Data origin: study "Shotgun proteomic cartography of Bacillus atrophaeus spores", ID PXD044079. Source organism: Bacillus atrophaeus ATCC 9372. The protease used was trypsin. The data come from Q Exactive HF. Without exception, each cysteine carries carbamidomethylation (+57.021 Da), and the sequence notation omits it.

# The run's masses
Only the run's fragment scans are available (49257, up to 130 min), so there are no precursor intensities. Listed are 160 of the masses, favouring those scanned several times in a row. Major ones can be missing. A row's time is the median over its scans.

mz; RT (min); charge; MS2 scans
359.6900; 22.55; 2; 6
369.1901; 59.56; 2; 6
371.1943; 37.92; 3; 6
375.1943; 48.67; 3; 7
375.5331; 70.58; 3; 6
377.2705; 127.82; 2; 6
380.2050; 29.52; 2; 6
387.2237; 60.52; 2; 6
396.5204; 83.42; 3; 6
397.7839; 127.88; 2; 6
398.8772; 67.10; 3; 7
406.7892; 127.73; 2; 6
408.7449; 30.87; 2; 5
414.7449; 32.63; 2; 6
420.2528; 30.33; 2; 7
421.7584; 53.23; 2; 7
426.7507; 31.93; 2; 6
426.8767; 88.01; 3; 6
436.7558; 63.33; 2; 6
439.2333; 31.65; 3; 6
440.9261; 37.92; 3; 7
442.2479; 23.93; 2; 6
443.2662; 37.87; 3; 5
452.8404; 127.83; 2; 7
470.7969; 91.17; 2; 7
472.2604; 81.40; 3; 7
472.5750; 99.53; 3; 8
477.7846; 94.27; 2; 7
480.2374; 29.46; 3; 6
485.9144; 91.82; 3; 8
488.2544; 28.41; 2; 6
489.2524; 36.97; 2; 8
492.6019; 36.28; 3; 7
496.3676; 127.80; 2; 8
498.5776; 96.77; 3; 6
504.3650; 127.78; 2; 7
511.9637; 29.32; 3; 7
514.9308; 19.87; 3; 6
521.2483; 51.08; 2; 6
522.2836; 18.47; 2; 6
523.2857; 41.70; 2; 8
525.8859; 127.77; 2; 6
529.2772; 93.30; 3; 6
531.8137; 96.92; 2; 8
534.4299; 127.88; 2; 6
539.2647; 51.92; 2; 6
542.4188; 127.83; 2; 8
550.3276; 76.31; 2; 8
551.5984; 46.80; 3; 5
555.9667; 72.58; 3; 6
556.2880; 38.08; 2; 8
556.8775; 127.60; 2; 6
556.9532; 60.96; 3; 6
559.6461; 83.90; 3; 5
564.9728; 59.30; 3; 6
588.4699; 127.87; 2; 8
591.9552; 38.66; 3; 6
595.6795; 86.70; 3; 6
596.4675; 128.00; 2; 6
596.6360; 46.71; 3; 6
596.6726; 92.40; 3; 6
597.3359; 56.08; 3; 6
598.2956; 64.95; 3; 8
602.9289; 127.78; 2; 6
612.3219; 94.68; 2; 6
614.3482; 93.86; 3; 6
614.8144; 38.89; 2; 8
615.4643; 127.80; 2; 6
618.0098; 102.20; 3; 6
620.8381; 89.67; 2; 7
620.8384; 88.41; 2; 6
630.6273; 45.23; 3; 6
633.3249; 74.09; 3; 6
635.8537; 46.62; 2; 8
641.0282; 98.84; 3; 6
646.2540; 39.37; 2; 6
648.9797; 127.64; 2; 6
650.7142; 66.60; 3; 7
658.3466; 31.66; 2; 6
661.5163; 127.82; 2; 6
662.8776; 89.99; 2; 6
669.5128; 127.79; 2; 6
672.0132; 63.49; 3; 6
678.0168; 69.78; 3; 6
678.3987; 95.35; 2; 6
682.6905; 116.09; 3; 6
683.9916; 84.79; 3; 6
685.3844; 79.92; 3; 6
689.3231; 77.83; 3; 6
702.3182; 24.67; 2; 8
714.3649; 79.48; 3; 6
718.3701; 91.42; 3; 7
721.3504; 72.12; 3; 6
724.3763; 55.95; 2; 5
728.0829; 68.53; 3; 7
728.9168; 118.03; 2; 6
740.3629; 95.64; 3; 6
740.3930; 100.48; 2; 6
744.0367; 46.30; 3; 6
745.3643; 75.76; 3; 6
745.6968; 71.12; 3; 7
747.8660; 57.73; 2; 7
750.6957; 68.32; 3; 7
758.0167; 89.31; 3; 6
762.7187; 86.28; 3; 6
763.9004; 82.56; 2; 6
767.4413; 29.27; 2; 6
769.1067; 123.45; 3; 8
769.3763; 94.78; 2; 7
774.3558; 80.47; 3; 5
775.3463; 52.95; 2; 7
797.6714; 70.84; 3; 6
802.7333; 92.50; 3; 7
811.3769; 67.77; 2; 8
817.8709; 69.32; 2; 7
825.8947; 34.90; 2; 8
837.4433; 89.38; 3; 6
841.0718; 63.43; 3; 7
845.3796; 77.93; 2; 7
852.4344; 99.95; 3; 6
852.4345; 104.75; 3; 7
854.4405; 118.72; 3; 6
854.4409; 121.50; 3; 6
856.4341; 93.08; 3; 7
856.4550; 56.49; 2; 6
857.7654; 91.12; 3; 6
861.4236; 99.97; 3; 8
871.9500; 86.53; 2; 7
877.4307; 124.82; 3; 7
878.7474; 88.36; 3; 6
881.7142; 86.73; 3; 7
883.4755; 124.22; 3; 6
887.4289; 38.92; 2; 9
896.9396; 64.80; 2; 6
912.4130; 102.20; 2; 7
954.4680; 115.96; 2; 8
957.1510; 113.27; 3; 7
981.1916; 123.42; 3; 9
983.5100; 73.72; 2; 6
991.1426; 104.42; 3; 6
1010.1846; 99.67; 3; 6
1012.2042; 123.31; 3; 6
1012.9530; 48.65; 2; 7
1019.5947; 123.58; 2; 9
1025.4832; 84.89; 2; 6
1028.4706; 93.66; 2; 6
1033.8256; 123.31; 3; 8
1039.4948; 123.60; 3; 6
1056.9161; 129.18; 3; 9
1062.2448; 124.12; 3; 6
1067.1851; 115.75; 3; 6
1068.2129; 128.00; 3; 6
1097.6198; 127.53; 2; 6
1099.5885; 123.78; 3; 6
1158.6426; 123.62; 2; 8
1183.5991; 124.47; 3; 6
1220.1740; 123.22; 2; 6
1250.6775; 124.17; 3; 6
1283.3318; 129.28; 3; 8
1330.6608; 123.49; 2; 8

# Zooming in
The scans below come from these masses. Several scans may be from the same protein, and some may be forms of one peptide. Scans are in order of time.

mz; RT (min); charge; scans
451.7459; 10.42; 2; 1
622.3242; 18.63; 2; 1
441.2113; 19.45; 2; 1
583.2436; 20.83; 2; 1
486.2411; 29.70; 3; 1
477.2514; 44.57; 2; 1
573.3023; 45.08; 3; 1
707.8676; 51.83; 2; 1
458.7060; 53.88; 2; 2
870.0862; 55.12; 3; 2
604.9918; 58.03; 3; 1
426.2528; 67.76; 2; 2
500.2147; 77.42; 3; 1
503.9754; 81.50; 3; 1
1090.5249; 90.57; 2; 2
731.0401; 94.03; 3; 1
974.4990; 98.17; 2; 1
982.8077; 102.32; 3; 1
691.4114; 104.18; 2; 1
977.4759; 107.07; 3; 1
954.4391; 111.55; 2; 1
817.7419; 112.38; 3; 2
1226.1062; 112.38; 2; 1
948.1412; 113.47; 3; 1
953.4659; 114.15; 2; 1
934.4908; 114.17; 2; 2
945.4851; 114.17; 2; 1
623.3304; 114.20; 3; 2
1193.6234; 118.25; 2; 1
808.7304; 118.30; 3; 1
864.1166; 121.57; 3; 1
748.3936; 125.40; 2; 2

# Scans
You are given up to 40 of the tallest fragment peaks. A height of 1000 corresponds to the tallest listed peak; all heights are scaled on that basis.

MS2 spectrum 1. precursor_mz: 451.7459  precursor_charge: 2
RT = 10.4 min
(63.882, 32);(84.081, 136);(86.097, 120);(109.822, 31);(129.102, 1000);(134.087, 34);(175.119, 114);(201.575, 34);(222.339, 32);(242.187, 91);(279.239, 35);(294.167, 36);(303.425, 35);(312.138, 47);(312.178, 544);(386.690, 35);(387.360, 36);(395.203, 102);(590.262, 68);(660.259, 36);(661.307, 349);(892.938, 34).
Putative peptide: LKAYDHR - 99%
Source protein: Small ribosomal subunit protein uS10 (rpsJ, A0ABM5M3P4)
Fragment assignments:
- 312.178: y(2)
- 661.307: y(5)
- 84.081: imm(K-NH3)
- 86.097: imm(L/I)
- 175.119: y(1)
- 395.203: y(6)++
- 242.187: b(2)
- 590.262: y(4)
- 294.167: y(2)-H2O
- 386.690: y(6)-NH3++

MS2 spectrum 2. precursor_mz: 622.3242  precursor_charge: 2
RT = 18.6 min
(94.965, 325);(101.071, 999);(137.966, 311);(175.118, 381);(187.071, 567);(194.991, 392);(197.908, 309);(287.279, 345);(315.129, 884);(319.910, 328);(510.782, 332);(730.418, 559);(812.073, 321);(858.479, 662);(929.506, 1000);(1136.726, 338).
Putative peptide: DAQAQAEQVKR - 99%
Source protein: YtxH domain-containing protein (BATR1942_12695, A0ABM5M045)
Fragment assignments:
- 929.506: y(8)
- 101.071: imm(Q)
- 315.129: b(3)
- 858.479: y(7)
- 187.071: b(2)
- 730.418: y(6)
- 175.118: y(1)

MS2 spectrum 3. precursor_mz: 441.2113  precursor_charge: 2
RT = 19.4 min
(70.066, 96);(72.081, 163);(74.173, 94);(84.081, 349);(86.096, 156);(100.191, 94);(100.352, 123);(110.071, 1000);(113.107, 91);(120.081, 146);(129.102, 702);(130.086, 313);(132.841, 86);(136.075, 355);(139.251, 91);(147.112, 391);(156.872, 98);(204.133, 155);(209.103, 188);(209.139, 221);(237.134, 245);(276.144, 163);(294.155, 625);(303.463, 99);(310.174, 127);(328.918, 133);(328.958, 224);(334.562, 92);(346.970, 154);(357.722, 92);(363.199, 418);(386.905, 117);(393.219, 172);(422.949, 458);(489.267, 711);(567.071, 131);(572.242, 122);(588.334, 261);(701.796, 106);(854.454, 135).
Putative peptide: HAESFYK - 95%
Source protein: YaaC (BATR1942_18650, A0ABN3ZKA3)
Fragment assignments:
- 110.071: imm(H)
- 129.102: y(1)-H2O
- 147.112: y(1)
- 136.075: imm(Y)
- 84.081: imm(K-NH3)
- 130.086: y(1)-NH3
- 209.103: b(2)
- 120.081: imm(F)
- 310.174: y(2)
- 572.242: b(5)

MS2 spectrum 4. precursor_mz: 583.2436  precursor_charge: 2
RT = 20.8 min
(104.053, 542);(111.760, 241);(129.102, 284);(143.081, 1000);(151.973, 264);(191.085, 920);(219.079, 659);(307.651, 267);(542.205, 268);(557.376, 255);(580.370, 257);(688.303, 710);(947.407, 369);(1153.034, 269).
Putative peptide: SMMQGSEHMK - 60%
Source protein: Lyase/dioxygenase (BATR1942_01165, A0ABN3ZAR1), if the peptide is right
Fragment assignments:
- 191.085: a(2)
- 688.303: y(6)
- 219.079: b(2)
- 104.053: imm(M)
- 947.407: y(8)
- 129.102: y(1)-H2O

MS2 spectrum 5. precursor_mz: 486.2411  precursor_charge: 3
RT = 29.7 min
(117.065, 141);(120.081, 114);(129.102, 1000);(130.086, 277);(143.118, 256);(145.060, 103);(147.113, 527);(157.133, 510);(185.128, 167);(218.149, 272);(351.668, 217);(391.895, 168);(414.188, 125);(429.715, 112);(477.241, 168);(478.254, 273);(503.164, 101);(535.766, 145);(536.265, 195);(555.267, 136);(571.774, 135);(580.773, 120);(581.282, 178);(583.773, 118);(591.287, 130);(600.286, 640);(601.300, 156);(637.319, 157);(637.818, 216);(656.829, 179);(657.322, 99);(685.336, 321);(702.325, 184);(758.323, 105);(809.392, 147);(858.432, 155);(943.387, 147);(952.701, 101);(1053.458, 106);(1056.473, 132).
Putative peptide: SGIEDERYTMKK - 99%
Source protein: YaaC (BATR1942_18650, A0ABN3ZKA3)
Fragment assignments:
- 129.102: y(1)-H2O
- 600.286: y(9)++
- 147.113: y(1)
- 685.336: y(11)++
- 130.086: y(1)-NH3
- 478.254: y(7)++
- 536.265: y(8)++ isotope
- 656.829: y(10)++
- 535.766: y(8)++
- 117.065: a(2)
- 591.287: y(9)-H2O++
- 145.060: b(2)

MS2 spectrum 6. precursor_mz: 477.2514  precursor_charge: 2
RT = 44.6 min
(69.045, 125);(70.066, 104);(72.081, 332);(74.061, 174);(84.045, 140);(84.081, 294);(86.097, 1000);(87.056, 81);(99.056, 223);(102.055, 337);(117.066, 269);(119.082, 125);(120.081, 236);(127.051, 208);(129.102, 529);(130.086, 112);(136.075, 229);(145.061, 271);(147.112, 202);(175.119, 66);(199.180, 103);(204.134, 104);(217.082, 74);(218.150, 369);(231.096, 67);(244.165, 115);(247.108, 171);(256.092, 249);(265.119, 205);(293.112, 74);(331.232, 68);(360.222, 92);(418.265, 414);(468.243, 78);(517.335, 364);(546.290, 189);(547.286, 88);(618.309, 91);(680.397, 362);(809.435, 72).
Putative peptide: GSEYVSIAK - 99%
Source protein: YtxH domain-containing protein (BATR1942_12695, A0ABM5M045)
Fragment assignments:
- 86.097: imm(L/I)
- 129.102: y(1)-H2O
- 418.265: y(4)
- 218.150: y(2)
- 517.335: y(5)
- 680.397: y(6)
- 102.055: imm(E)
- 72.081: imm(V)
- 84.081: imm(K-NH3)
- 145.061: b(2)
- 117.066: a(2)
- 256.092: b(3)-H2O
- 136.075: imm(Y)
- 127.051: b(2)-H2O
- 265.119: EY-CO internal
- 147.112: y(1)
- 84.045: imm(E-H2O)
- 130.086: y(1)-NH3
- 468.243: precursor-H2O++
- 217.082: SE internal
- 293.112: EY internal
- 809.435: y(7)
- 331.232: y(3)

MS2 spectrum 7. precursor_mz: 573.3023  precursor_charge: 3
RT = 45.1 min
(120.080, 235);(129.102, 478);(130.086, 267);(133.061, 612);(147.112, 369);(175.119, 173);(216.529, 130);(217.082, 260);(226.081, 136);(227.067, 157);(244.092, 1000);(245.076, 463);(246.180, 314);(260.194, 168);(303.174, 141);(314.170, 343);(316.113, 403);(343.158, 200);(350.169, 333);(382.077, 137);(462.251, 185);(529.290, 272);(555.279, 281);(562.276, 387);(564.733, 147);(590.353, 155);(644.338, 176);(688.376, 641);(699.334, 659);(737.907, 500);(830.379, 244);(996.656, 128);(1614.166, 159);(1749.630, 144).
Putative peptide: DQVAQTKDEIKSEVK - 90%
Source protein: YtxH domain-containing protein (BATR1942_12695, A0ABM5M045)
Fragment assignments:
- 244.092: b(2)
- 688.376: y(12)++
- 737.907: y(13)++
- 129.102: y(1)-H2O
- 245.076: DE internal
- 147.112: y(1)
- 246.180: y(2)
- 529.290: y(9)-H2O++
- 130.086: y(1)-NH3
- 217.082: SE internal
- 343.158: b(3)
- 462.251: y(4)
- 644.338: y(11)-NH3++
- 227.067: b(2)-NH3
- 590.353: y(5)
- 226.081: b(2)-H2O

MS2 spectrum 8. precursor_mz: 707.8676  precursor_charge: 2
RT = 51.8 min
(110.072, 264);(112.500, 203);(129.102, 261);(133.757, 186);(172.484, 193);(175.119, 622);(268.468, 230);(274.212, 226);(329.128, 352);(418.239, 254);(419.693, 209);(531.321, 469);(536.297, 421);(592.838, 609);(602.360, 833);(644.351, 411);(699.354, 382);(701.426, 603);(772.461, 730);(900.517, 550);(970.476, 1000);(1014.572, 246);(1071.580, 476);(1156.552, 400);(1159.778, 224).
Putative peptide: DDLGNQAVALKDR - 99%
Source protein: YtxH domain-containing protein (BATR1942_12695, A0ABM5M045)
Fragment assignments:
- 602.360: y(5)
- 772.461: y(7)
- 175.119: y(1)
- 592.838: y(11)++
- 701.426: y(6)
- 900.517: y(8)
- 1071.580: y(10)
- 531.321: y(4)
- 536.297: y(10)++
- 699.354: precursor-NH3++
- 418.239: y(3)
- 1014.572: y(9)

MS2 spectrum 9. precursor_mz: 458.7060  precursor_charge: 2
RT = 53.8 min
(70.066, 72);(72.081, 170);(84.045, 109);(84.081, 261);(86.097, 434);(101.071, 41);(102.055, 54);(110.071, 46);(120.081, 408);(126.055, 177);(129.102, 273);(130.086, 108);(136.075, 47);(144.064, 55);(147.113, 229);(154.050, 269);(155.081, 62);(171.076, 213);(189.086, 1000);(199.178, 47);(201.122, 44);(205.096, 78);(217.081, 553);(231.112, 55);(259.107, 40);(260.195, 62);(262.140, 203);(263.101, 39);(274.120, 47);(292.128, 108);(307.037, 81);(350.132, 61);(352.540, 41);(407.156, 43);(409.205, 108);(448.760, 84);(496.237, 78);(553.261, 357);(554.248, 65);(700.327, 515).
Putative peptide: SEFGSFDK - 99%
Source protein: Superoxide dismutase (BATR1942_10825, A0ABM5LYY9)
Fragment assignments:
- 189.086: a(2)
- 217.081: b(2)
- 700.327: y(6)
- 120.081: imm(F)
- 553.261: y(5)
- 129.102: y(1)-H2O
- 84.081: imm(K-NH3)
- 147.113: y(1)
- 262.140: y(2)
- 84.045: imm(E-H2O)
- 409.205: y(3)
- 292.128: FGS internal
- 130.086: y(1)-NH3
- 496.237: y(4)
- 205.096: FG internal
- 350.132: SFD internal
- 102.055: imm(E)
- 274.120: FGS-H2O internal
- 407.156: GSFD internal
- 263.101: FD internal

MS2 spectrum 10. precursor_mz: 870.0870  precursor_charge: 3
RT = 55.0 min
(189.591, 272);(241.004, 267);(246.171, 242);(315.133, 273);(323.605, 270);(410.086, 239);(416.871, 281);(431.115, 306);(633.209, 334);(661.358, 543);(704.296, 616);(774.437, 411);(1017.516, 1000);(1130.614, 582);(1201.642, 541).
Putative peptide: SKNTTDTANSDSNAALNELGEEAKK - 60%
Source protein: YtxH domain-containing protein (BATR1942_12695, A0ABM5M045), if the peptide is right
Fragment assignments:
- 1017.516: y(9)
- 704.296: b(14)++
- 1130.614: y(10)
- 661.358: y(6)
- 1201.642: y(11)
- 774.437: y(7)

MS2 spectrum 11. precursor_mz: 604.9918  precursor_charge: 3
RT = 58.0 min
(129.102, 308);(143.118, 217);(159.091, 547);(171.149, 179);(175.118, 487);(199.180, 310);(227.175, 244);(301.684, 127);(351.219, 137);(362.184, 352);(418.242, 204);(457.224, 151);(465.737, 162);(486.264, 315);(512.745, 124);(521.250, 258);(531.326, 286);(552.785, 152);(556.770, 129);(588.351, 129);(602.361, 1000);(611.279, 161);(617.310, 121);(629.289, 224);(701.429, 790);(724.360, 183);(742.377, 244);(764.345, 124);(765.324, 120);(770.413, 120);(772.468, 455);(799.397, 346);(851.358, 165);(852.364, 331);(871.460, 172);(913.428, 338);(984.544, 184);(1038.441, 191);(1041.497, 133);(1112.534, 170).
Compared with scan 8, this peptide measures about 398.23 Da heavier. Recurring here: that scan's y(1), y(3), y(4), y(5), y(6) and y(7).
Putative peptide: ELRDDLGNQAVALKDR - 99%
Source protein: YtxH domain-containing protein (BATR1942_12695, A0ABM5M045)
Fragment assignments:
- 602.361: y(5)
- 701.429: y(6)
- 175.118: y(1)
- 772.468: y(7)
- 799.397: b(7)
- 913.428: b(8)
- 531.326: y(4)
- 521.250: b(9)++
- 742.377: b(6)
- 629.289: b(5)
- 418.242: y(3)
- 724.360: b(6)-H2O
- 1112.534: b(10)
- 611.279: b(5)-H2O
- 457.224: b(8)++
- 351.219: y(6)++
- 1041.497: b(9)
- 556.770: b(10)++
- 301.684: y(5)++
- 512.745: b(9)-NH3++

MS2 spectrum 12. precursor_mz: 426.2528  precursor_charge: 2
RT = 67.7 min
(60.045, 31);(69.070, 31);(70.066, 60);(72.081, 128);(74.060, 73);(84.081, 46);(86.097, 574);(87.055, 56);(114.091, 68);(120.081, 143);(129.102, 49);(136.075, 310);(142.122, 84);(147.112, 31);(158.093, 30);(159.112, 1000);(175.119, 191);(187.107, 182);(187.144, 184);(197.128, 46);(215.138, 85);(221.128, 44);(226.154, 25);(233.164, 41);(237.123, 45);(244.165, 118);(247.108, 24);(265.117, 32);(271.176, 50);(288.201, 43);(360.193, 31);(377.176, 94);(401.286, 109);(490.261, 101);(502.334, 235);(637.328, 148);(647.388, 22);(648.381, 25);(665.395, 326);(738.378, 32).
Putative peptide: SVYTILR - 99%
Source protein: Small ribosomal subunit protein uS10 (rpsJ, A0ABM5M3P4)
Fragment assignments:
- 159.112: a(2)
- 86.097: imm(L/I)
- 665.395: y(5)
- 136.075: imm(Y)
- 502.334: y(4)
- 175.119: y(1)
- 187.144: TI-CO internal
- 187.107: b(2)
- 72.081: imm(V)
- 401.286: y(3)
- 215.138: TI internal
- 74.060: imm(T)
- 271.176: y(2)-NH3
- 197.128: TI-H2O internal
- 237.123: YT-CO internal
- 288.201: y(2)
- 265.117: YT internal
- 60.045: a(1)
- 158.093: y(1)-NH3
- 247.108: YT-H2O internal
- 647.388: y(5)-H2O

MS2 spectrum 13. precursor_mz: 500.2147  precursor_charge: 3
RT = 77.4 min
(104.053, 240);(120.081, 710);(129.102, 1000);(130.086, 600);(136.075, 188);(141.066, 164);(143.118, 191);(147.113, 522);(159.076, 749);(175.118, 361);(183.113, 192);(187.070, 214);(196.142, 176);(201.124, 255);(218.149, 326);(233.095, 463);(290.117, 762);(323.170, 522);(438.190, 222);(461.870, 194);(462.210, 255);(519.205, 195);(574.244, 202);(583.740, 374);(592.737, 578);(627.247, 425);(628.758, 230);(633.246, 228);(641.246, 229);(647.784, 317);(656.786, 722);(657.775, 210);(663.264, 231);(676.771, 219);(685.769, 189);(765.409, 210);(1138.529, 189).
Putative peptide: no reliable match

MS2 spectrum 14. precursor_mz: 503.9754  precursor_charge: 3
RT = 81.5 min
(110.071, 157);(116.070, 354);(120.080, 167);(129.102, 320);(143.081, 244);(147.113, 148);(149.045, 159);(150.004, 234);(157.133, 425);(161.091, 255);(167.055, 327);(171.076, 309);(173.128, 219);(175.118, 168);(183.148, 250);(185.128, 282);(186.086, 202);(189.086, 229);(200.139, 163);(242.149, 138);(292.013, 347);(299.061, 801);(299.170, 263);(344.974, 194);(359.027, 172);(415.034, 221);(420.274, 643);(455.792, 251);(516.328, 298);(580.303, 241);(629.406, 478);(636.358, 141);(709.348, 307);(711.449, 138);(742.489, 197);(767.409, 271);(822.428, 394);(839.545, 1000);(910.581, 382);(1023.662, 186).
Putative peptide: STANLLAPIIVNRK - 99%
Source protein: Flagellar assembly factor FliW (fliW, A0ABN3ZEL2)
Fragment assignments:
- 839.545: y(7)
- 420.274: y(7)++
- 629.406: y(5)
- 910.581: y(8)
- 129.102: y(1)-H2O
- 171.076: b(2)-H2O
- 516.328: y(4)
- 299.170: ANL internal
- 161.091: a(2)
- 455.792: y(8)++
- 189.086: b(2)
- 742.489: y(6)
- 1023.662: y(9)
- 147.113: y(1)

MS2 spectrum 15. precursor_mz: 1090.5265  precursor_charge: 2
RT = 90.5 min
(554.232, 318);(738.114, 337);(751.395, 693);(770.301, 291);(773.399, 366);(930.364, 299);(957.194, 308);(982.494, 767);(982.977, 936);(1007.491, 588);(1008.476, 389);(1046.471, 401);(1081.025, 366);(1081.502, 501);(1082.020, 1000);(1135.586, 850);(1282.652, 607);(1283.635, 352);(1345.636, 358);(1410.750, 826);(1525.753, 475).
Putative peptide: SEFGSFDKFKEQFGAAATGR - 90%
Source protein: Superoxide dismutase (BATR1942_10825, A0ABM5LYY9)
Fragment assignments:
- 1082.020: precursor-NH3++
- 1135.586: y(11)
- 1410.750: y(13)
- 982.494: y(18)++
- 1282.652: y(12)
- 1007.491: y(10)
- 770.301: b(7)

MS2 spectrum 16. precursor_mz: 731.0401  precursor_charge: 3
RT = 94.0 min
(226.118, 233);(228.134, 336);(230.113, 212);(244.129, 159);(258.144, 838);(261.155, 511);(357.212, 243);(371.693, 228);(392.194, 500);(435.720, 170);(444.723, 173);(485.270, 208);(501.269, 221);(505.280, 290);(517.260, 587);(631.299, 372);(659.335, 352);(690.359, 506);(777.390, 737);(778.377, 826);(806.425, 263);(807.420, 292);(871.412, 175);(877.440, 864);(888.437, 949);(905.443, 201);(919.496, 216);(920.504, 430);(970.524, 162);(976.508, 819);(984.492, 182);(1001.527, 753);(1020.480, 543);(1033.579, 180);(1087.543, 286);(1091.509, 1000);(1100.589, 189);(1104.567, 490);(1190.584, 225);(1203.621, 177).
Putative peptide: DKTSNITQLVADQSGQIMNK - 99%
Source protein: YtxH domain-containing protein (BATR1942_12695, A0ABM5M045)
Fragment assignments:
- 1091.509: y(10)
- 888.437: b(8)
- 1001.527: b(9)
- 777.390: y(7)
- 1020.480: y(9)
- 261.155: y(2)
- 690.359: y(6)
- 392.194: y(3)
- 659.335: b(6)
- 228.134: NI internal
- 505.280: y(4)
- 226.118: b(2)-H2O
- 371.693: b(7)-H2O++
- 1190.584: y(11)
- 501.269: b(9)++
- 230.113: TQ internal
- 905.443: y(8)
- 1100.589: b(10)
- 984.492: b(9)-NH3
- 871.412: b(8)-NH3
- 444.723: b(8)++
- 435.720: b(8)-H2O++
- 244.129: b(2)
Probable co-eluting peptide: SGIVQVVFNPDASK (2+, m/z 730.89): b(3) 258.144, b(4) 357.212, b(5) 485.270, y(5) 517.260, y(6) 631.299, y(8) 877.440, y(9) 976.508, y(10) 1104.567

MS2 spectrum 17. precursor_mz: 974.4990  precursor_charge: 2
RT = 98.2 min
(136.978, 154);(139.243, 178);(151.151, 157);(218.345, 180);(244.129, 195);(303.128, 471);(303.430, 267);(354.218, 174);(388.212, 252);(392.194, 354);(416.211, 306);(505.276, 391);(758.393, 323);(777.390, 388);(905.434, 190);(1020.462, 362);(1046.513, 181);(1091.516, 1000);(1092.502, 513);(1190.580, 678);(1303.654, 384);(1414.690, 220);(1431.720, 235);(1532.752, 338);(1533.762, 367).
Against scan 16, this peptide measures about 243.12 Da lighter. The peaks in common include that scan's y(3), y(4), y(7), y(8), y(9), y(10) and y(11). Moved by the same mass: that scan's b(6) to 416.211 (b(4) here).
Putative peptide: TSNITQLVADQSGQIMNK - 99%
Source protein: YtxH domain-containing protein (BATR1942_12695, A0ABM5M045)
Fragment assignments:
- 1091.516: y(10)
- 1190.580: y(11)
- 303.128: b(3)
- 505.276: y(4)
- 777.390: y(7)
- 1303.654: y(12)
- 1533.762: y(14) isotope
- 1020.462: y(9)
- 392.194: y(3)
- 1532.752: y(14)
- 758.393: b(7)
- 416.211: b(4)
- 1431.720: y(13)
- 1414.690: y(13)-NH3
- 244.129: y(2)-NH3
- 905.434: y(8)

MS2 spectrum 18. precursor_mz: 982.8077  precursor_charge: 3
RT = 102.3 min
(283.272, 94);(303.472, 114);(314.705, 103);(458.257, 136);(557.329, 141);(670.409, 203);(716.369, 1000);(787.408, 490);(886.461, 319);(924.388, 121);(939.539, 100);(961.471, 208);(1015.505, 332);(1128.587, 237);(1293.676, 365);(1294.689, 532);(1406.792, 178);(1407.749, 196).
Putative peptide: AGFEVTAERPM(ox)GPDASWLEVAPSGAQTR - 60%
Source protein: Lyase/dioxygenase (BATR1942_01165, A0ABN3ZAR1), if the peptide is right
Fragment assignments:
- 716.369: y(7)
- 787.408: y(8)
- 1015.505: y(10)
- 886.461: y(9)
- 1128.587: y(11)
- 961.471: b(9)

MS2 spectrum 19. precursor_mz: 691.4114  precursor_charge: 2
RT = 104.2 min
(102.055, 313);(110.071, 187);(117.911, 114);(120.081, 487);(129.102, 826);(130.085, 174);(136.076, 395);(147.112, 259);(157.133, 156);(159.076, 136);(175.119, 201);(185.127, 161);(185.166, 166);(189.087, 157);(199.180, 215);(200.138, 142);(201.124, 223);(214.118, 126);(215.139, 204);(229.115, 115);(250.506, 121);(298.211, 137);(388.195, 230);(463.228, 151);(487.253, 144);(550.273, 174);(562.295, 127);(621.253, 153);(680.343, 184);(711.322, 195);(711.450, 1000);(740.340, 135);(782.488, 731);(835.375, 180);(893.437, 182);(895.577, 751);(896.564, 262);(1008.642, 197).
Against scan 14, this peptide measures about 128.10 Da lighter. Shared peaks include that scan's b(2). Moved by the same mass: scan 14's y(7) to 711.450 (y(6) here), y(8) to 782.488 (y(7) here), y(9) to 895.577 (y(8) here).
Putative peptide: STANLLAPIIVNR - 99%
Source protein: Flagellar assembly factor FliW (fliW, A0ABN3ZEL2)
Fragment assignments:
- 711.450: y(6)
- 895.577: y(8)
- 782.488: y(7)
- 175.119: y(1)
- 189.087: b(2)
- 487.253: b(5)
- 298.211: LLA internal

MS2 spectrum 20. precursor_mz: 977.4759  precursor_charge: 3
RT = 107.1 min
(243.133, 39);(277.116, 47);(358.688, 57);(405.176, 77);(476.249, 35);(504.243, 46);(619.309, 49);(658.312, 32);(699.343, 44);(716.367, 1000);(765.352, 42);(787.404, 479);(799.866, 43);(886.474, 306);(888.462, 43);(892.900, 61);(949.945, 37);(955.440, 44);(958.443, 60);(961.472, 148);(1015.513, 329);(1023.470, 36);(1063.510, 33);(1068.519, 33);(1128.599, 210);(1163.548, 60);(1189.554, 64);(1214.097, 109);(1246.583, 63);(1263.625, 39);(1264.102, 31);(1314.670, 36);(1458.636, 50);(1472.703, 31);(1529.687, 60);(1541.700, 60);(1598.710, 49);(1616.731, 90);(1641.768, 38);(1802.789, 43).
Putative peptide: AGFEVTAERPMGPDASWLEVAPSGAQTR - 99%
Source protein: Lyase/dioxygenase (BATR1942_01165, A0ABN3ZAR1)
Fragment assignments:
- 716.367: y(7)
- 787.404: y(8)
- 1015.513: y(10)
- 886.474: y(9)
- 1128.599: y(11)
- 961.472: b(9)
- 1214.097: y(23)++
- 1616.731: b(16)
- 405.176: b(4)
- 1189.554: b(11)
- 1246.583: b(12)
- 892.900: b(17)-H2O++
- 1163.548: y(22)++
- 1529.687: b(15)
- 958.443: b(18)++
- 358.688: y(7)++
- 1598.710: b(16)-H2O
- 619.309: y(6)
- 277.116: FE internal
- 504.243: b(5)
- 699.343: y(7)-NH3
- 799.866: b(16)-H2O++
- 1802.789: b(17)
- 765.352: b(15)++
- 243.133: LE internal
- 1263.625: y(24)++
- 949.945: b(18)-NH3++
- 1314.670: y(12)
- 476.249: a(5)
- 1063.510: y(20)++
- 658.312: b(7)-H2O
- 1264.102: b(25)++

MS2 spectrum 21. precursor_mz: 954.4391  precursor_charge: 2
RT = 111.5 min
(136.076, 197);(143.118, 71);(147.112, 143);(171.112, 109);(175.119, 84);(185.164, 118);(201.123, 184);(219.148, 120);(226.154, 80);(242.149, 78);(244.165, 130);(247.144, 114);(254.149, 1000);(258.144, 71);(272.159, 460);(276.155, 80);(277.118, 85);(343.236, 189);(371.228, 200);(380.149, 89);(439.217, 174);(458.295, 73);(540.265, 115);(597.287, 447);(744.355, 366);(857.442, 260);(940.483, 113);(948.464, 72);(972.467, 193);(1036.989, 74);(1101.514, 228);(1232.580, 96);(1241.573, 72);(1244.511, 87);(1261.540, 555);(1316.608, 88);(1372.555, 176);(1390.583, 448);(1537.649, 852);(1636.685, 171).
Putative peptide: ASIVFECEDLFGTYEK - 99%
Source protein: Lyase/dioxygenase (BATR1942_01165, A0ABN3ZAR1)
Fragment assignments:
- 254.149: b(3)-H2O
- 1537.649: y(12)
- 1261.540: y(10)
- 272.159: b(3)
- 1390.583: y(11)
- 597.287: y(5)
- 744.355: y(6)
- 857.442: y(7)
- 1101.514: y(9)
- 371.228: b(4)
- 136.076: imm(Y)
- 972.467: y(8)
- 343.236: a(4)
- 201.123: SI internal
- 439.217: y(3)
- 147.112: y(1)
- 244.165: a(3)
- 219.148: VF-CO internal
- 540.265: y(4)
- 247.144: VF internal
- 1244.511: y(10)-NH3
- 277.118: FE internal
- 276.155: y(2)
- 258.144: y(2)-H2O

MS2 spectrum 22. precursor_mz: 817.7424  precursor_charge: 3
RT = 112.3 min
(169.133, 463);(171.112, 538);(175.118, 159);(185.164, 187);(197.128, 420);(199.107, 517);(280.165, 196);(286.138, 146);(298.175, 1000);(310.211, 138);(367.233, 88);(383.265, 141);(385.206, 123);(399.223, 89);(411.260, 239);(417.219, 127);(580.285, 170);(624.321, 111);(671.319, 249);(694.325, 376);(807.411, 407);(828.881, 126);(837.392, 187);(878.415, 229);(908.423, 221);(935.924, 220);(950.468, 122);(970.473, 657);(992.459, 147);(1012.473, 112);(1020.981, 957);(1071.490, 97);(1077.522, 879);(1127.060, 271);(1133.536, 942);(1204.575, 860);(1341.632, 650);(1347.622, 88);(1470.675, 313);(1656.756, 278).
Putative peptide: TPVLGLDVWEHAYYLNYQNR - 99%
Source protein: Superoxide dismutase (BATR1942_10825, A0ABM5LYY9)
Fragment assignments:
- 298.175: b(3)
- 1020.981: y(16)++
- 1133.536: y(8)
- 1077.522: y(17)++
- 1204.575: y(9)
- 970.473: y(7)
- 1341.632: y(10)
- 171.112: a(2)
- 199.107: b(2)
- 169.133: PV-CO internal
- 197.128: PV internal
- 807.411: y(6)
- 694.325: y(5)
- 1470.675: y(11)
- 1656.756: y(12)
- 1127.060: y(18)++
- 671.319: y(10)++
- 411.260: b(4)
- 878.415: y(13)++
- 935.924: y(14)++
- 280.165: b(3)-H2O
- 580.285: y(4)
- 175.118: y(1)
- 286.138: GLD internal
- 383.265: a(4)
- 310.211: PVL internal
- 417.219: y(3)
- 828.881: y(12)++
- 385.206: GLDV internal
- 1012.473: y(16)-NH3++
- 624.321: b(11)++
- 399.223: LGLD internal
- 367.233: PVLG internal

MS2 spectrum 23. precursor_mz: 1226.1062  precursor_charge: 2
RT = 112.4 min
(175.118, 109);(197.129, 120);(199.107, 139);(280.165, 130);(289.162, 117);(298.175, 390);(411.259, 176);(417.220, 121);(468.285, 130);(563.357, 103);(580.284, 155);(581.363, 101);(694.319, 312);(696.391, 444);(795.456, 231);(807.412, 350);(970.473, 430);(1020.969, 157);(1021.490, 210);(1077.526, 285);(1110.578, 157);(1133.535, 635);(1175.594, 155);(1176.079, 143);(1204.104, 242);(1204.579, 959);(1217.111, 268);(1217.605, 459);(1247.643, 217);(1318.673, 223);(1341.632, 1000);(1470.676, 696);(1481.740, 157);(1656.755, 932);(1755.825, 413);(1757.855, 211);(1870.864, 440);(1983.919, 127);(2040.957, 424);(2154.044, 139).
Same neutral mass as scan 22, in a different charge state and at about the same time. The peaks in common include scan 22's y(7), y(8), y(9), y(10), y(11), y(12), y(16)++ and y(17)++.
Putative peptide: TPVLGLDVWEHAYYLNYQNR - 99%
Source protein: Superoxide dismutase (BATR1942_10825, A0ABM5LYY9)
Fragment assignments:
- 1341.632: y(10)
- 1204.579: y(9)
- 1656.755: y(12)
- 1470.676: y(11)
- 1133.535: y(8)
- 1217.605: precursor-NH3++
- 696.391: b(7)
- 1870.864: y(14)
- 970.473: y(7)
- 2040.957: y(16)
- 1755.825: y(13)
- 298.175: b(3)
- 807.412: y(6)
- 694.319: y(5)
- 1077.526: y(17)++
- 1217.111: precursor-H2O++
- 795.456: b(8)
- 1318.673: b(12)
- 1247.643: b(11)
- 411.259: b(4)
- 1481.740: b(13)
- 1110.578: b(10)
- 1020.969: y(16)++
- 580.284: y(4)
- 1175.594: y(19)++
- 199.107: b(2)
- 2154.044: y(17)
- 280.165: b(3)-H2O
- 468.285: b(5)
- 1983.919: y(15)
- 417.220: y(3)
- 197.129: PV internal
- 289.162: y(2)
- 175.118: y(1)
- 563.357: b(6)-H2O
- 581.363: b(6)

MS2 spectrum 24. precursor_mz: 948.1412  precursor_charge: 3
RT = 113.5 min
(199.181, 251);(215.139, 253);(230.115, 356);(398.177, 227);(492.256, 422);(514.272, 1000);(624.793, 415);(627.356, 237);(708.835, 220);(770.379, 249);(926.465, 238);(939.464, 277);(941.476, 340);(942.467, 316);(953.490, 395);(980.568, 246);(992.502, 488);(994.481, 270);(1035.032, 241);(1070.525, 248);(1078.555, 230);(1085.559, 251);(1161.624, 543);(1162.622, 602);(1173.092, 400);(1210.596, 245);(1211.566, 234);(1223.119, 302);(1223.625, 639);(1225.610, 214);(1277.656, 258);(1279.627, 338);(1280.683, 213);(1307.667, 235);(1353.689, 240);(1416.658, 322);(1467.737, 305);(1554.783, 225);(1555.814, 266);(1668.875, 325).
Putative peptide: NPWTSTSILFDIEKEQYYIPNQR - 90%
Source protein: YaaC (BATR1942_18650, A0ABN3ZKA3)
Fragment assignments:
- 514.272: y(4)
- 1223.625: y(20)++ isotope
- 953.490: y(7)
- 942.467: precursor-NH3+++
- 1467.737: y(11)
- 1223.119: y(20)++
- 1210.596: y(9)
- 1035.032: y(16)++
- 627.356: y(5)
- 1307.667: y(21)-NH3++
- 1078.555: y(17)++
- 398.177: b(3)

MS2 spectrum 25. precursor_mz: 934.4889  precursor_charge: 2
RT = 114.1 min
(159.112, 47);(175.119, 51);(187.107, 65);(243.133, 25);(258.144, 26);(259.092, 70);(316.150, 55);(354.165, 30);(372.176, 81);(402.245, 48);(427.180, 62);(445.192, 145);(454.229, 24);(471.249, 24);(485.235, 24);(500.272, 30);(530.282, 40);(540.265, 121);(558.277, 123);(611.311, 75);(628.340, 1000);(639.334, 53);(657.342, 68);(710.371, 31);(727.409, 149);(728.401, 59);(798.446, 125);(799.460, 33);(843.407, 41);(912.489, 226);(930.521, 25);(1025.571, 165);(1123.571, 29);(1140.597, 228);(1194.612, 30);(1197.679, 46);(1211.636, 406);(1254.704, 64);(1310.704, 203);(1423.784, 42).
Putative peptide: SVEELVADLNAVPENIR - 99%
Source protein: Superoxide dismutase (BATR1942_10825, A0ABM5LYY9)
Fragment assignments:
- 628.340: y(5)
- 1211.636: y(11)
- 1140.597: y(10)
- 912.489: y(8)
- 1310.704: y(12)
- 1025.571: y(9)
- 727.409: y(6)
- 445.192: b(4)
- 798.446: y(7)
- 558.277: b(5)
- 540.265: b(5)-H2O
- 372.176: EEL internal
- 611.311: y(5)-NH3
- 259.092: EE internal
- 657.342: b(6)
- 187.107: b(2)
- 427.180: b(4)-H2O
- 316.150: b(3)
- 639.334: b(6)-H2O
- 175.119: y(1)
- 402.245: y(3)
- 159.112: a(2)
- 1423.784: y(13)
- 843.407: b(8)
- 530.282: a(5)
- 710.371: b(7)-H2O
- 1194.612: y(11)-NH3
- 354.165: EEL-H2O internal
- 1123.571: b(11)-H2O
- 243.133: EL internal
- 454.229: PENI internal
Probable co-eluting peptide: TGVIEIGPGIGALTEQLAK (2+, m/z 934.03): b(3) 258.144, b(5) 500.272, y(9) 930.521, y(12) 1197.679, y(13) 1254.704

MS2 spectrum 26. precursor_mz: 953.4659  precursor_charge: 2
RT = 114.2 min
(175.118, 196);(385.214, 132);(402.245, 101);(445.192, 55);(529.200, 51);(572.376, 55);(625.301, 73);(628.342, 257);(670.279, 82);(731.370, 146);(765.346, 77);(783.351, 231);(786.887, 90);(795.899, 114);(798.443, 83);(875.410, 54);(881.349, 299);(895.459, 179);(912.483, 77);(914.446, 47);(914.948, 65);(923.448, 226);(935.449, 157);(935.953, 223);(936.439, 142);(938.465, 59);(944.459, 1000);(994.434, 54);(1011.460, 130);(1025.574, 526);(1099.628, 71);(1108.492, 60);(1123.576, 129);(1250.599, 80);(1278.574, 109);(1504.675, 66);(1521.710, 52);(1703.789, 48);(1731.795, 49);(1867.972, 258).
Compared with scan 25, this peptide measures about 37.95 Da heavier. Recurring here: that scan's b(4), y(1), y(3), y(5), y(7), y(8) and y(9). Shifted by that mass: that scan's b(8) to 881.349.
Putative peptide: SVEELVADLNAVPENIR plus a calcium ion in place of two protons (+37.947 Da), site not determined - 90%
Source protein: Superoxide dismutase (BATR1942_10825, A0ABM5LYY9)
Fragment assignments:
- 944.459: precursor-H2O++
- 1025.574: y(9)
- 881.349: b(8)
- 628.342: y(5)
- 175.118: y(1)
- 895.459: y(8)-NH3
- 731.370: y(13)++
- 385.214: y(3)-NH3
- 795.899: y(14)++
- 1278.574: b(12)
- 402.245: y(3)
- 786.887: y(14)-H2O++
- 798.443: y(7)
- 912.483: y(8)
- 625.301: y(11)++
- 1504.675: b(14)
- 1108.492: b(10)
- 445.192: b(4)
- 994.434: b(9)
- 1731.795: b(16)

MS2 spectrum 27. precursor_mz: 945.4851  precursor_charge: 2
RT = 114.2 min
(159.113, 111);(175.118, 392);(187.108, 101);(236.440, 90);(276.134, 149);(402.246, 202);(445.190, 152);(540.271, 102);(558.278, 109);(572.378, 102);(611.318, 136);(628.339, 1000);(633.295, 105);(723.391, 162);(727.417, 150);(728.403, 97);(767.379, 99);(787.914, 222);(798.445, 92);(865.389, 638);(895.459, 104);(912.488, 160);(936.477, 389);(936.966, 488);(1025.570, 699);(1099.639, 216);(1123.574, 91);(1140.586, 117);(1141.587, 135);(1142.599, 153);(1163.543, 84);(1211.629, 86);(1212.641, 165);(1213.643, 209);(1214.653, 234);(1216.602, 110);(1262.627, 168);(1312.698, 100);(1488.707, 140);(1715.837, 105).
Putative peptide: unknown

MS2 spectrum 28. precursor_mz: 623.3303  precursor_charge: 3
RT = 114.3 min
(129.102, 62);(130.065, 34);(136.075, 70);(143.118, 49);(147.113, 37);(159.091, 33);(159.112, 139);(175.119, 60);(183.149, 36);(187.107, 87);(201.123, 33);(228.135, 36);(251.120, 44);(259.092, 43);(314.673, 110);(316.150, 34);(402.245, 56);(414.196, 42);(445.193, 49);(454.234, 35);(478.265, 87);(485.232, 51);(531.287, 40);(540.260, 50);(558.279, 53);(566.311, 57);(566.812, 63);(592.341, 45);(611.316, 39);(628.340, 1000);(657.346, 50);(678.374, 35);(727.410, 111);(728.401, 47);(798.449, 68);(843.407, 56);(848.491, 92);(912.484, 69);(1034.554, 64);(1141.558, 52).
Same neutral mass as scan 25, at another charge and at about the same time. The peaks in common include that scan's b(6), b(8), y(1), y(3), y(5), y(6), y(7) and y(8).
Putative peptide: SVEELVADLNAVPENIR - 99%
Source protein: Superoxide dismutase (BATR1942_10825, A0ABM5LYY9)
Fragment assignments:
- 628.340: y(5)
- 159.112: a(2)
- 727.410: y(6)
- 314.673: y(5)++
- 187.107: b(2)
- 912.484: y(8)
- 798.449: y(7)
- 175.119: y(1)
- 402.245: y(3)
- 843.407: b(8)
- 558.279: b(5)
- 1141.558: b(11)
- 540.260: b(5)-H2O
- 657.346: b(6)
- 445.193: b(4)
- 259.092: EE internal
- 414.196: ADLN internal
- 531.287: y(4)
- 611.316: y(5)-NH3
- 228.135: LN internal
- 316.150: b(3)

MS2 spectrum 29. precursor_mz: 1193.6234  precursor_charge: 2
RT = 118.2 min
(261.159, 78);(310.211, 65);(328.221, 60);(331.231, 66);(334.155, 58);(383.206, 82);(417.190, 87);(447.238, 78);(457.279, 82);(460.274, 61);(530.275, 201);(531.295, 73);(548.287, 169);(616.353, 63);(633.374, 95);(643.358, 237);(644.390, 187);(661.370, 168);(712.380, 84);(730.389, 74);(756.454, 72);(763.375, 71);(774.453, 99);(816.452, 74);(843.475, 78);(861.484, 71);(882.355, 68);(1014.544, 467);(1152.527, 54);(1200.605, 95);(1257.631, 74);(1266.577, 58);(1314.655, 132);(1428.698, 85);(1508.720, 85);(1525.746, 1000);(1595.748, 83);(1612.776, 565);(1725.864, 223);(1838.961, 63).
Putative peptide: LFWTLLSPNGGGEPTGDLAEAIK - 99%
Source protein: Superoxide dismutase (BATR1942_10825, A0ABM5LYY9)
Fragment assignments:
- 1525.746: y(16)
- 1612.776: y(17)
- 1014.544: y(10)
- 643.358: b(5)-H2O
- 1725.864: y(18)
- 530.275: b(4)-H2O
- 644.390: y(6)
- 548.287: b(4)
- 661.370: b(5)
- 1314.655: y(14)
- 774.453: b(6)
- 633.374: a(5)
- 1200.605: y(12)
- 1428.698: y(15)
- 1508.720: y(16)-NH3
- 1595.748: y(17)-NH3
- 261.159: b(2)
- 447.238: b(3)
- 843.475: b(7)-H2O
- 816.452: y(8)
- 1257.631: y(13)
- 763.375: y(16)++
- 861.484: b(7)
- 331.231: y(3)
- 310.211: TLL-H2O internal
- 1838.961: y(19)
- 460.274: y(4)
- 328.221: TLL internal
- 334.155: FW internal

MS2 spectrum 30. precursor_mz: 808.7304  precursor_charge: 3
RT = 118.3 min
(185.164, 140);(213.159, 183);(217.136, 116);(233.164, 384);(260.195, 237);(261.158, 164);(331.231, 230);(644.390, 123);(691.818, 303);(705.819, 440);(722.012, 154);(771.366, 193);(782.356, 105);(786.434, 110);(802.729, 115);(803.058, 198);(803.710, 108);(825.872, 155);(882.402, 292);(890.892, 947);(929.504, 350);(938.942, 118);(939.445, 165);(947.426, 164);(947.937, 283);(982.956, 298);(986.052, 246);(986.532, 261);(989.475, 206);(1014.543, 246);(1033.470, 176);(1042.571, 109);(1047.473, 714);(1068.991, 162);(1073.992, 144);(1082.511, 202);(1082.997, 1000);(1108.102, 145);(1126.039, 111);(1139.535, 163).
Putative peptide: LFWTLLSPNGGGEPTGDLAEAIK with a calcium ion in place of two protons (+37.947 Da); the site is not settled - 40%
Source protein: Superoxide dismutase (BATR1942_10825, A0ABM5LYY9), if the peptide is right
Fragment assignments:
- 233.164: a(2)
- 882.402: y(18)++
- 1014.543: y(10)
- 260.195: y(2)
- 331.231: y(3)
- 989.475: y(20)++
- 1082.511: y(21)++
- 803.058: precursor-NH3+++
- 939.445: y(19)++ isotope
- 261.158: b(2)
- 825.872: y(17)++
- 722.012: y(21)+++
- 1073.992: y(21)-NH3++
- 644.390: y(6)
- 938.942: y(19)++
- 802.729: precursor-H2O+++
- 782.356: y(16)++

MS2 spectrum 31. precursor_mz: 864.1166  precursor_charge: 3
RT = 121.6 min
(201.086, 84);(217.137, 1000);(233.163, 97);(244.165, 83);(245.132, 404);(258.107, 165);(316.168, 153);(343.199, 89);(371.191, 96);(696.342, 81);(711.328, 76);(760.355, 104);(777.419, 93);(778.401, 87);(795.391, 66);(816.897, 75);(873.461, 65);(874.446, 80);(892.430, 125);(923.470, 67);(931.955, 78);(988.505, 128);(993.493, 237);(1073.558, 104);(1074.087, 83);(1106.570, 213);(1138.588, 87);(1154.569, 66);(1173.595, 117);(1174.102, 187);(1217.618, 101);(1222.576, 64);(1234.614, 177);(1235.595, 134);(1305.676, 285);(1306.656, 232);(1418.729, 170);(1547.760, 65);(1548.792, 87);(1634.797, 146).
Putative peptide: MIAEGILDLSELAQLTDEEIMKK - 99%
Source protein: DNA-3-methyladenine glycosylase II (BATR1942_01615, A0ABM5LU09)
Fragment assignments:
- 217.137: a(2)
- 245.132: b(2)
- 1305.676: y(11)
- 993.493: y(8)
- 1106.570: y(9)
- 1174.102: y(21)++ isotope
- 1234.614: y(10)
- 1418.729: y(12)
- 258.107: AEG internal
- 316.168: b(3)
- 1634.797: y(14)
- 988.505: y(17)++
- 892.430: y(7)
- 1173.595: y(21)++
- 1073.558: y(19)++
- 1217.618: y(10)-NH3
- 371.191: IAEG internal
- 777.419: y(6)
- 201.086: AE internal
- 874.446: y(15)++
- 931.955: y(16)++
- 923.470: y(16)-NH3++
- 1154.569: b(11)-H2O
- 1547.760: y(13)

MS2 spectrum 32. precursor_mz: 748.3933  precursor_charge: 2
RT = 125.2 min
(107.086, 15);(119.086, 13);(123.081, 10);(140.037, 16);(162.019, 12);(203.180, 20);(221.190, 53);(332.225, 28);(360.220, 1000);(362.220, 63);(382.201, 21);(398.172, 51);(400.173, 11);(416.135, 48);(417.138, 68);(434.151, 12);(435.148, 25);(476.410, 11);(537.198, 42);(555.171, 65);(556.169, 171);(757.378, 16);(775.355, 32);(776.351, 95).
Putative peptide: SEDSISRMLKTTK - 35%
Source protein: Plipastatin synthetase (BATR1942_07205, A0ABM5LXI5), if the peptide is right
Fragment assignments:
- 775.355: b(7)

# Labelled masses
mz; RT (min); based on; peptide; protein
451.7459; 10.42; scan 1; LKAYDHR; rpsJ
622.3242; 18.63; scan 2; DAQAQAEQVKR; YtxH domain-containing protein (A0ABM5M045)
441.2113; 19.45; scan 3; HAESFYK; YaaC (A0ABN3ZKA3)
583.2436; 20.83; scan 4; SMMQGSEHMK (uncertain); Lyase/dioxygenase (A0ABN3ZAR1), if the peptide is right
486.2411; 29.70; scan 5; SGIEDERYTMKK; YaaC (A0ABN3ZKA3)
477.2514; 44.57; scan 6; GSEYVSIAK; YtxH domain-containing protein (A0ABM5M045)
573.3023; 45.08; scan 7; DQVAQTKDEIKSEVK; YtxH domain-containing protein (A0ABM5M045)
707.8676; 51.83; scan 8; DDLGNQAVALKDR; YtxH domain-containing protein (A0ABM5M045)
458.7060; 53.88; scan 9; SEFGSFDK; Superoxide dismutase (A0ABM5LYY9)
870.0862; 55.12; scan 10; SKNTTDTANSDSNAALNELGEEAKK (uncertain); YtxH domain-containing protein (A0ABM5M045), if the peptide is right
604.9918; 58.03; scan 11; ELRDDLGNQAVALKDR; YtxH domain-containing protein (A0ABM5M045)
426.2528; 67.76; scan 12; SVYTILR; rpsJ
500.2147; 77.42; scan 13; unassigned; -
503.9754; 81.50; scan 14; STANLLAPIIVNRK; fliW
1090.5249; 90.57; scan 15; SEFGSFDKFKEQFGAAATGR; Superoxide dismutase (A0ABM5LYY9)
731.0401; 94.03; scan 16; DKTSNITQLVADQSGQIMNK; YtxH domain-containing protein (A0ABM5M045)
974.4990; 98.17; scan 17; TSNITQLVADQSGQIMNK; YtxH domain-containing protein (A0ABM5M045)
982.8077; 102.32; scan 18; AGFEVTAERPM(ox)GPDASWLEVAPSGAQTR (uncertain); Lyase/dioxygenase (A0ABN3ZAR1), if the peptide is right
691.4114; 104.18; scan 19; STANLLAPIIVNR; fliW
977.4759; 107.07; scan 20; AGFEVTAERPMGPDASWLEVAPSGAQTR; Lyase/dioxygenase (A0ABN3ZAR1)
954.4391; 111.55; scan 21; ASIVFECEDLFGTYEK; Lyase/dioxygenase (A0ABN3ZAR1)
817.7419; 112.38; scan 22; TPVLGLDVWEHAYYLNYQNR; Superoxide dismutase (A0ABM5LYY9)
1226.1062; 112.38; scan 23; TPVLGLDVWEHAYYLNYQNR; Superoxide dismutase (A0ABM5LYY9)
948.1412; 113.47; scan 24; NPWTSTSILFDIEKEQYYIPNQR; YaaC (A0ABN3ZKA3)
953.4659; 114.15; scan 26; SVEELVADLNAVPENIR and a calcium ion in place of two protons (+37.947 Da), position not fixed by the fragments; Superoxide dismutase (A0ABM5LYY9)
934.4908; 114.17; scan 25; SVEELVADLNAVPENIR; Superoxide dismutase (A0ABM5LYY9)
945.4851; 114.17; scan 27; unassigned; -
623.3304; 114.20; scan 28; SVEELVADLNAVPENIR; Superoxide dismutase (A0ABM5LYY9)
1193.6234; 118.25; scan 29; LFWTLLSPNGGGEPTGDLAEAIK; Superoxide dismutase (A0ABM5LYY9)
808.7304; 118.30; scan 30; LFWTLLSPNGGGEPTGDLAEAIK and a calcium ion in place of two protons (+37.947 Da), position not fixed by the fragments (only a guess); Superoxide dismutase (A0ABM5LYY9), if the peptide is right
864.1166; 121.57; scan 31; MIAEGILDLSELAQLTDEEIMKK; DNA-3-methyladenine glycosylase II (A0ABM5LU09)
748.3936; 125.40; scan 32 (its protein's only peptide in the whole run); SEDSISRMLKTTK (only a guess); Plipastatin synthetase (A0ABM5LXI5), if the peptide is right (rests on one peptide)

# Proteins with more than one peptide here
- Scans 1 and 12: 2 peptides of Small ribosomal subunit protein uS10 (rpsJ, A0ABM5M3P4). These scans cover residues 10-16 and 47-53 of its 102 residues.
- Scans 2, 6, 7, 8, 11, 16 and 17: 7 peptides of YtxH domain-containing protein (BATR1942_12695, A0ABM5M045). These scans cover residues 36-51, 63-91 and 130-155 of its 155 residues. Scan 10 may belong here too.
- Scans 3, 5 and 24: 3 peptides of YaaC (BATR1942_18650, A0ABN3ZKA3). These scans cover residues 51-57, 137-148 and 226-248 of its 316 residues.
- Scans 9, 15, 22, 23, 25, 26, 28 and 29: 5 peptides of Superoxide dismutase (BATR1942_10825, A0ABM5LYY9). These scans cover residues 53-69, 84-126 and 158-177 of its 202 residues. Scan 30 may belong here too.
- Scans 14 and 19: 2 peptides of Flagellar assembly factor FliW (fliW, A0ABN3ZEL2). These scans cover residues 105-118 of its 143 residues.
- Scans 20 and 21: 2 peptides of Lyase/dioxygenase (BATR1942_01165, A0ABN3ZAR1). These scans cover residues 26-53 and 70-85 of its 120 residues. Scans 4 and 18 may belong here too.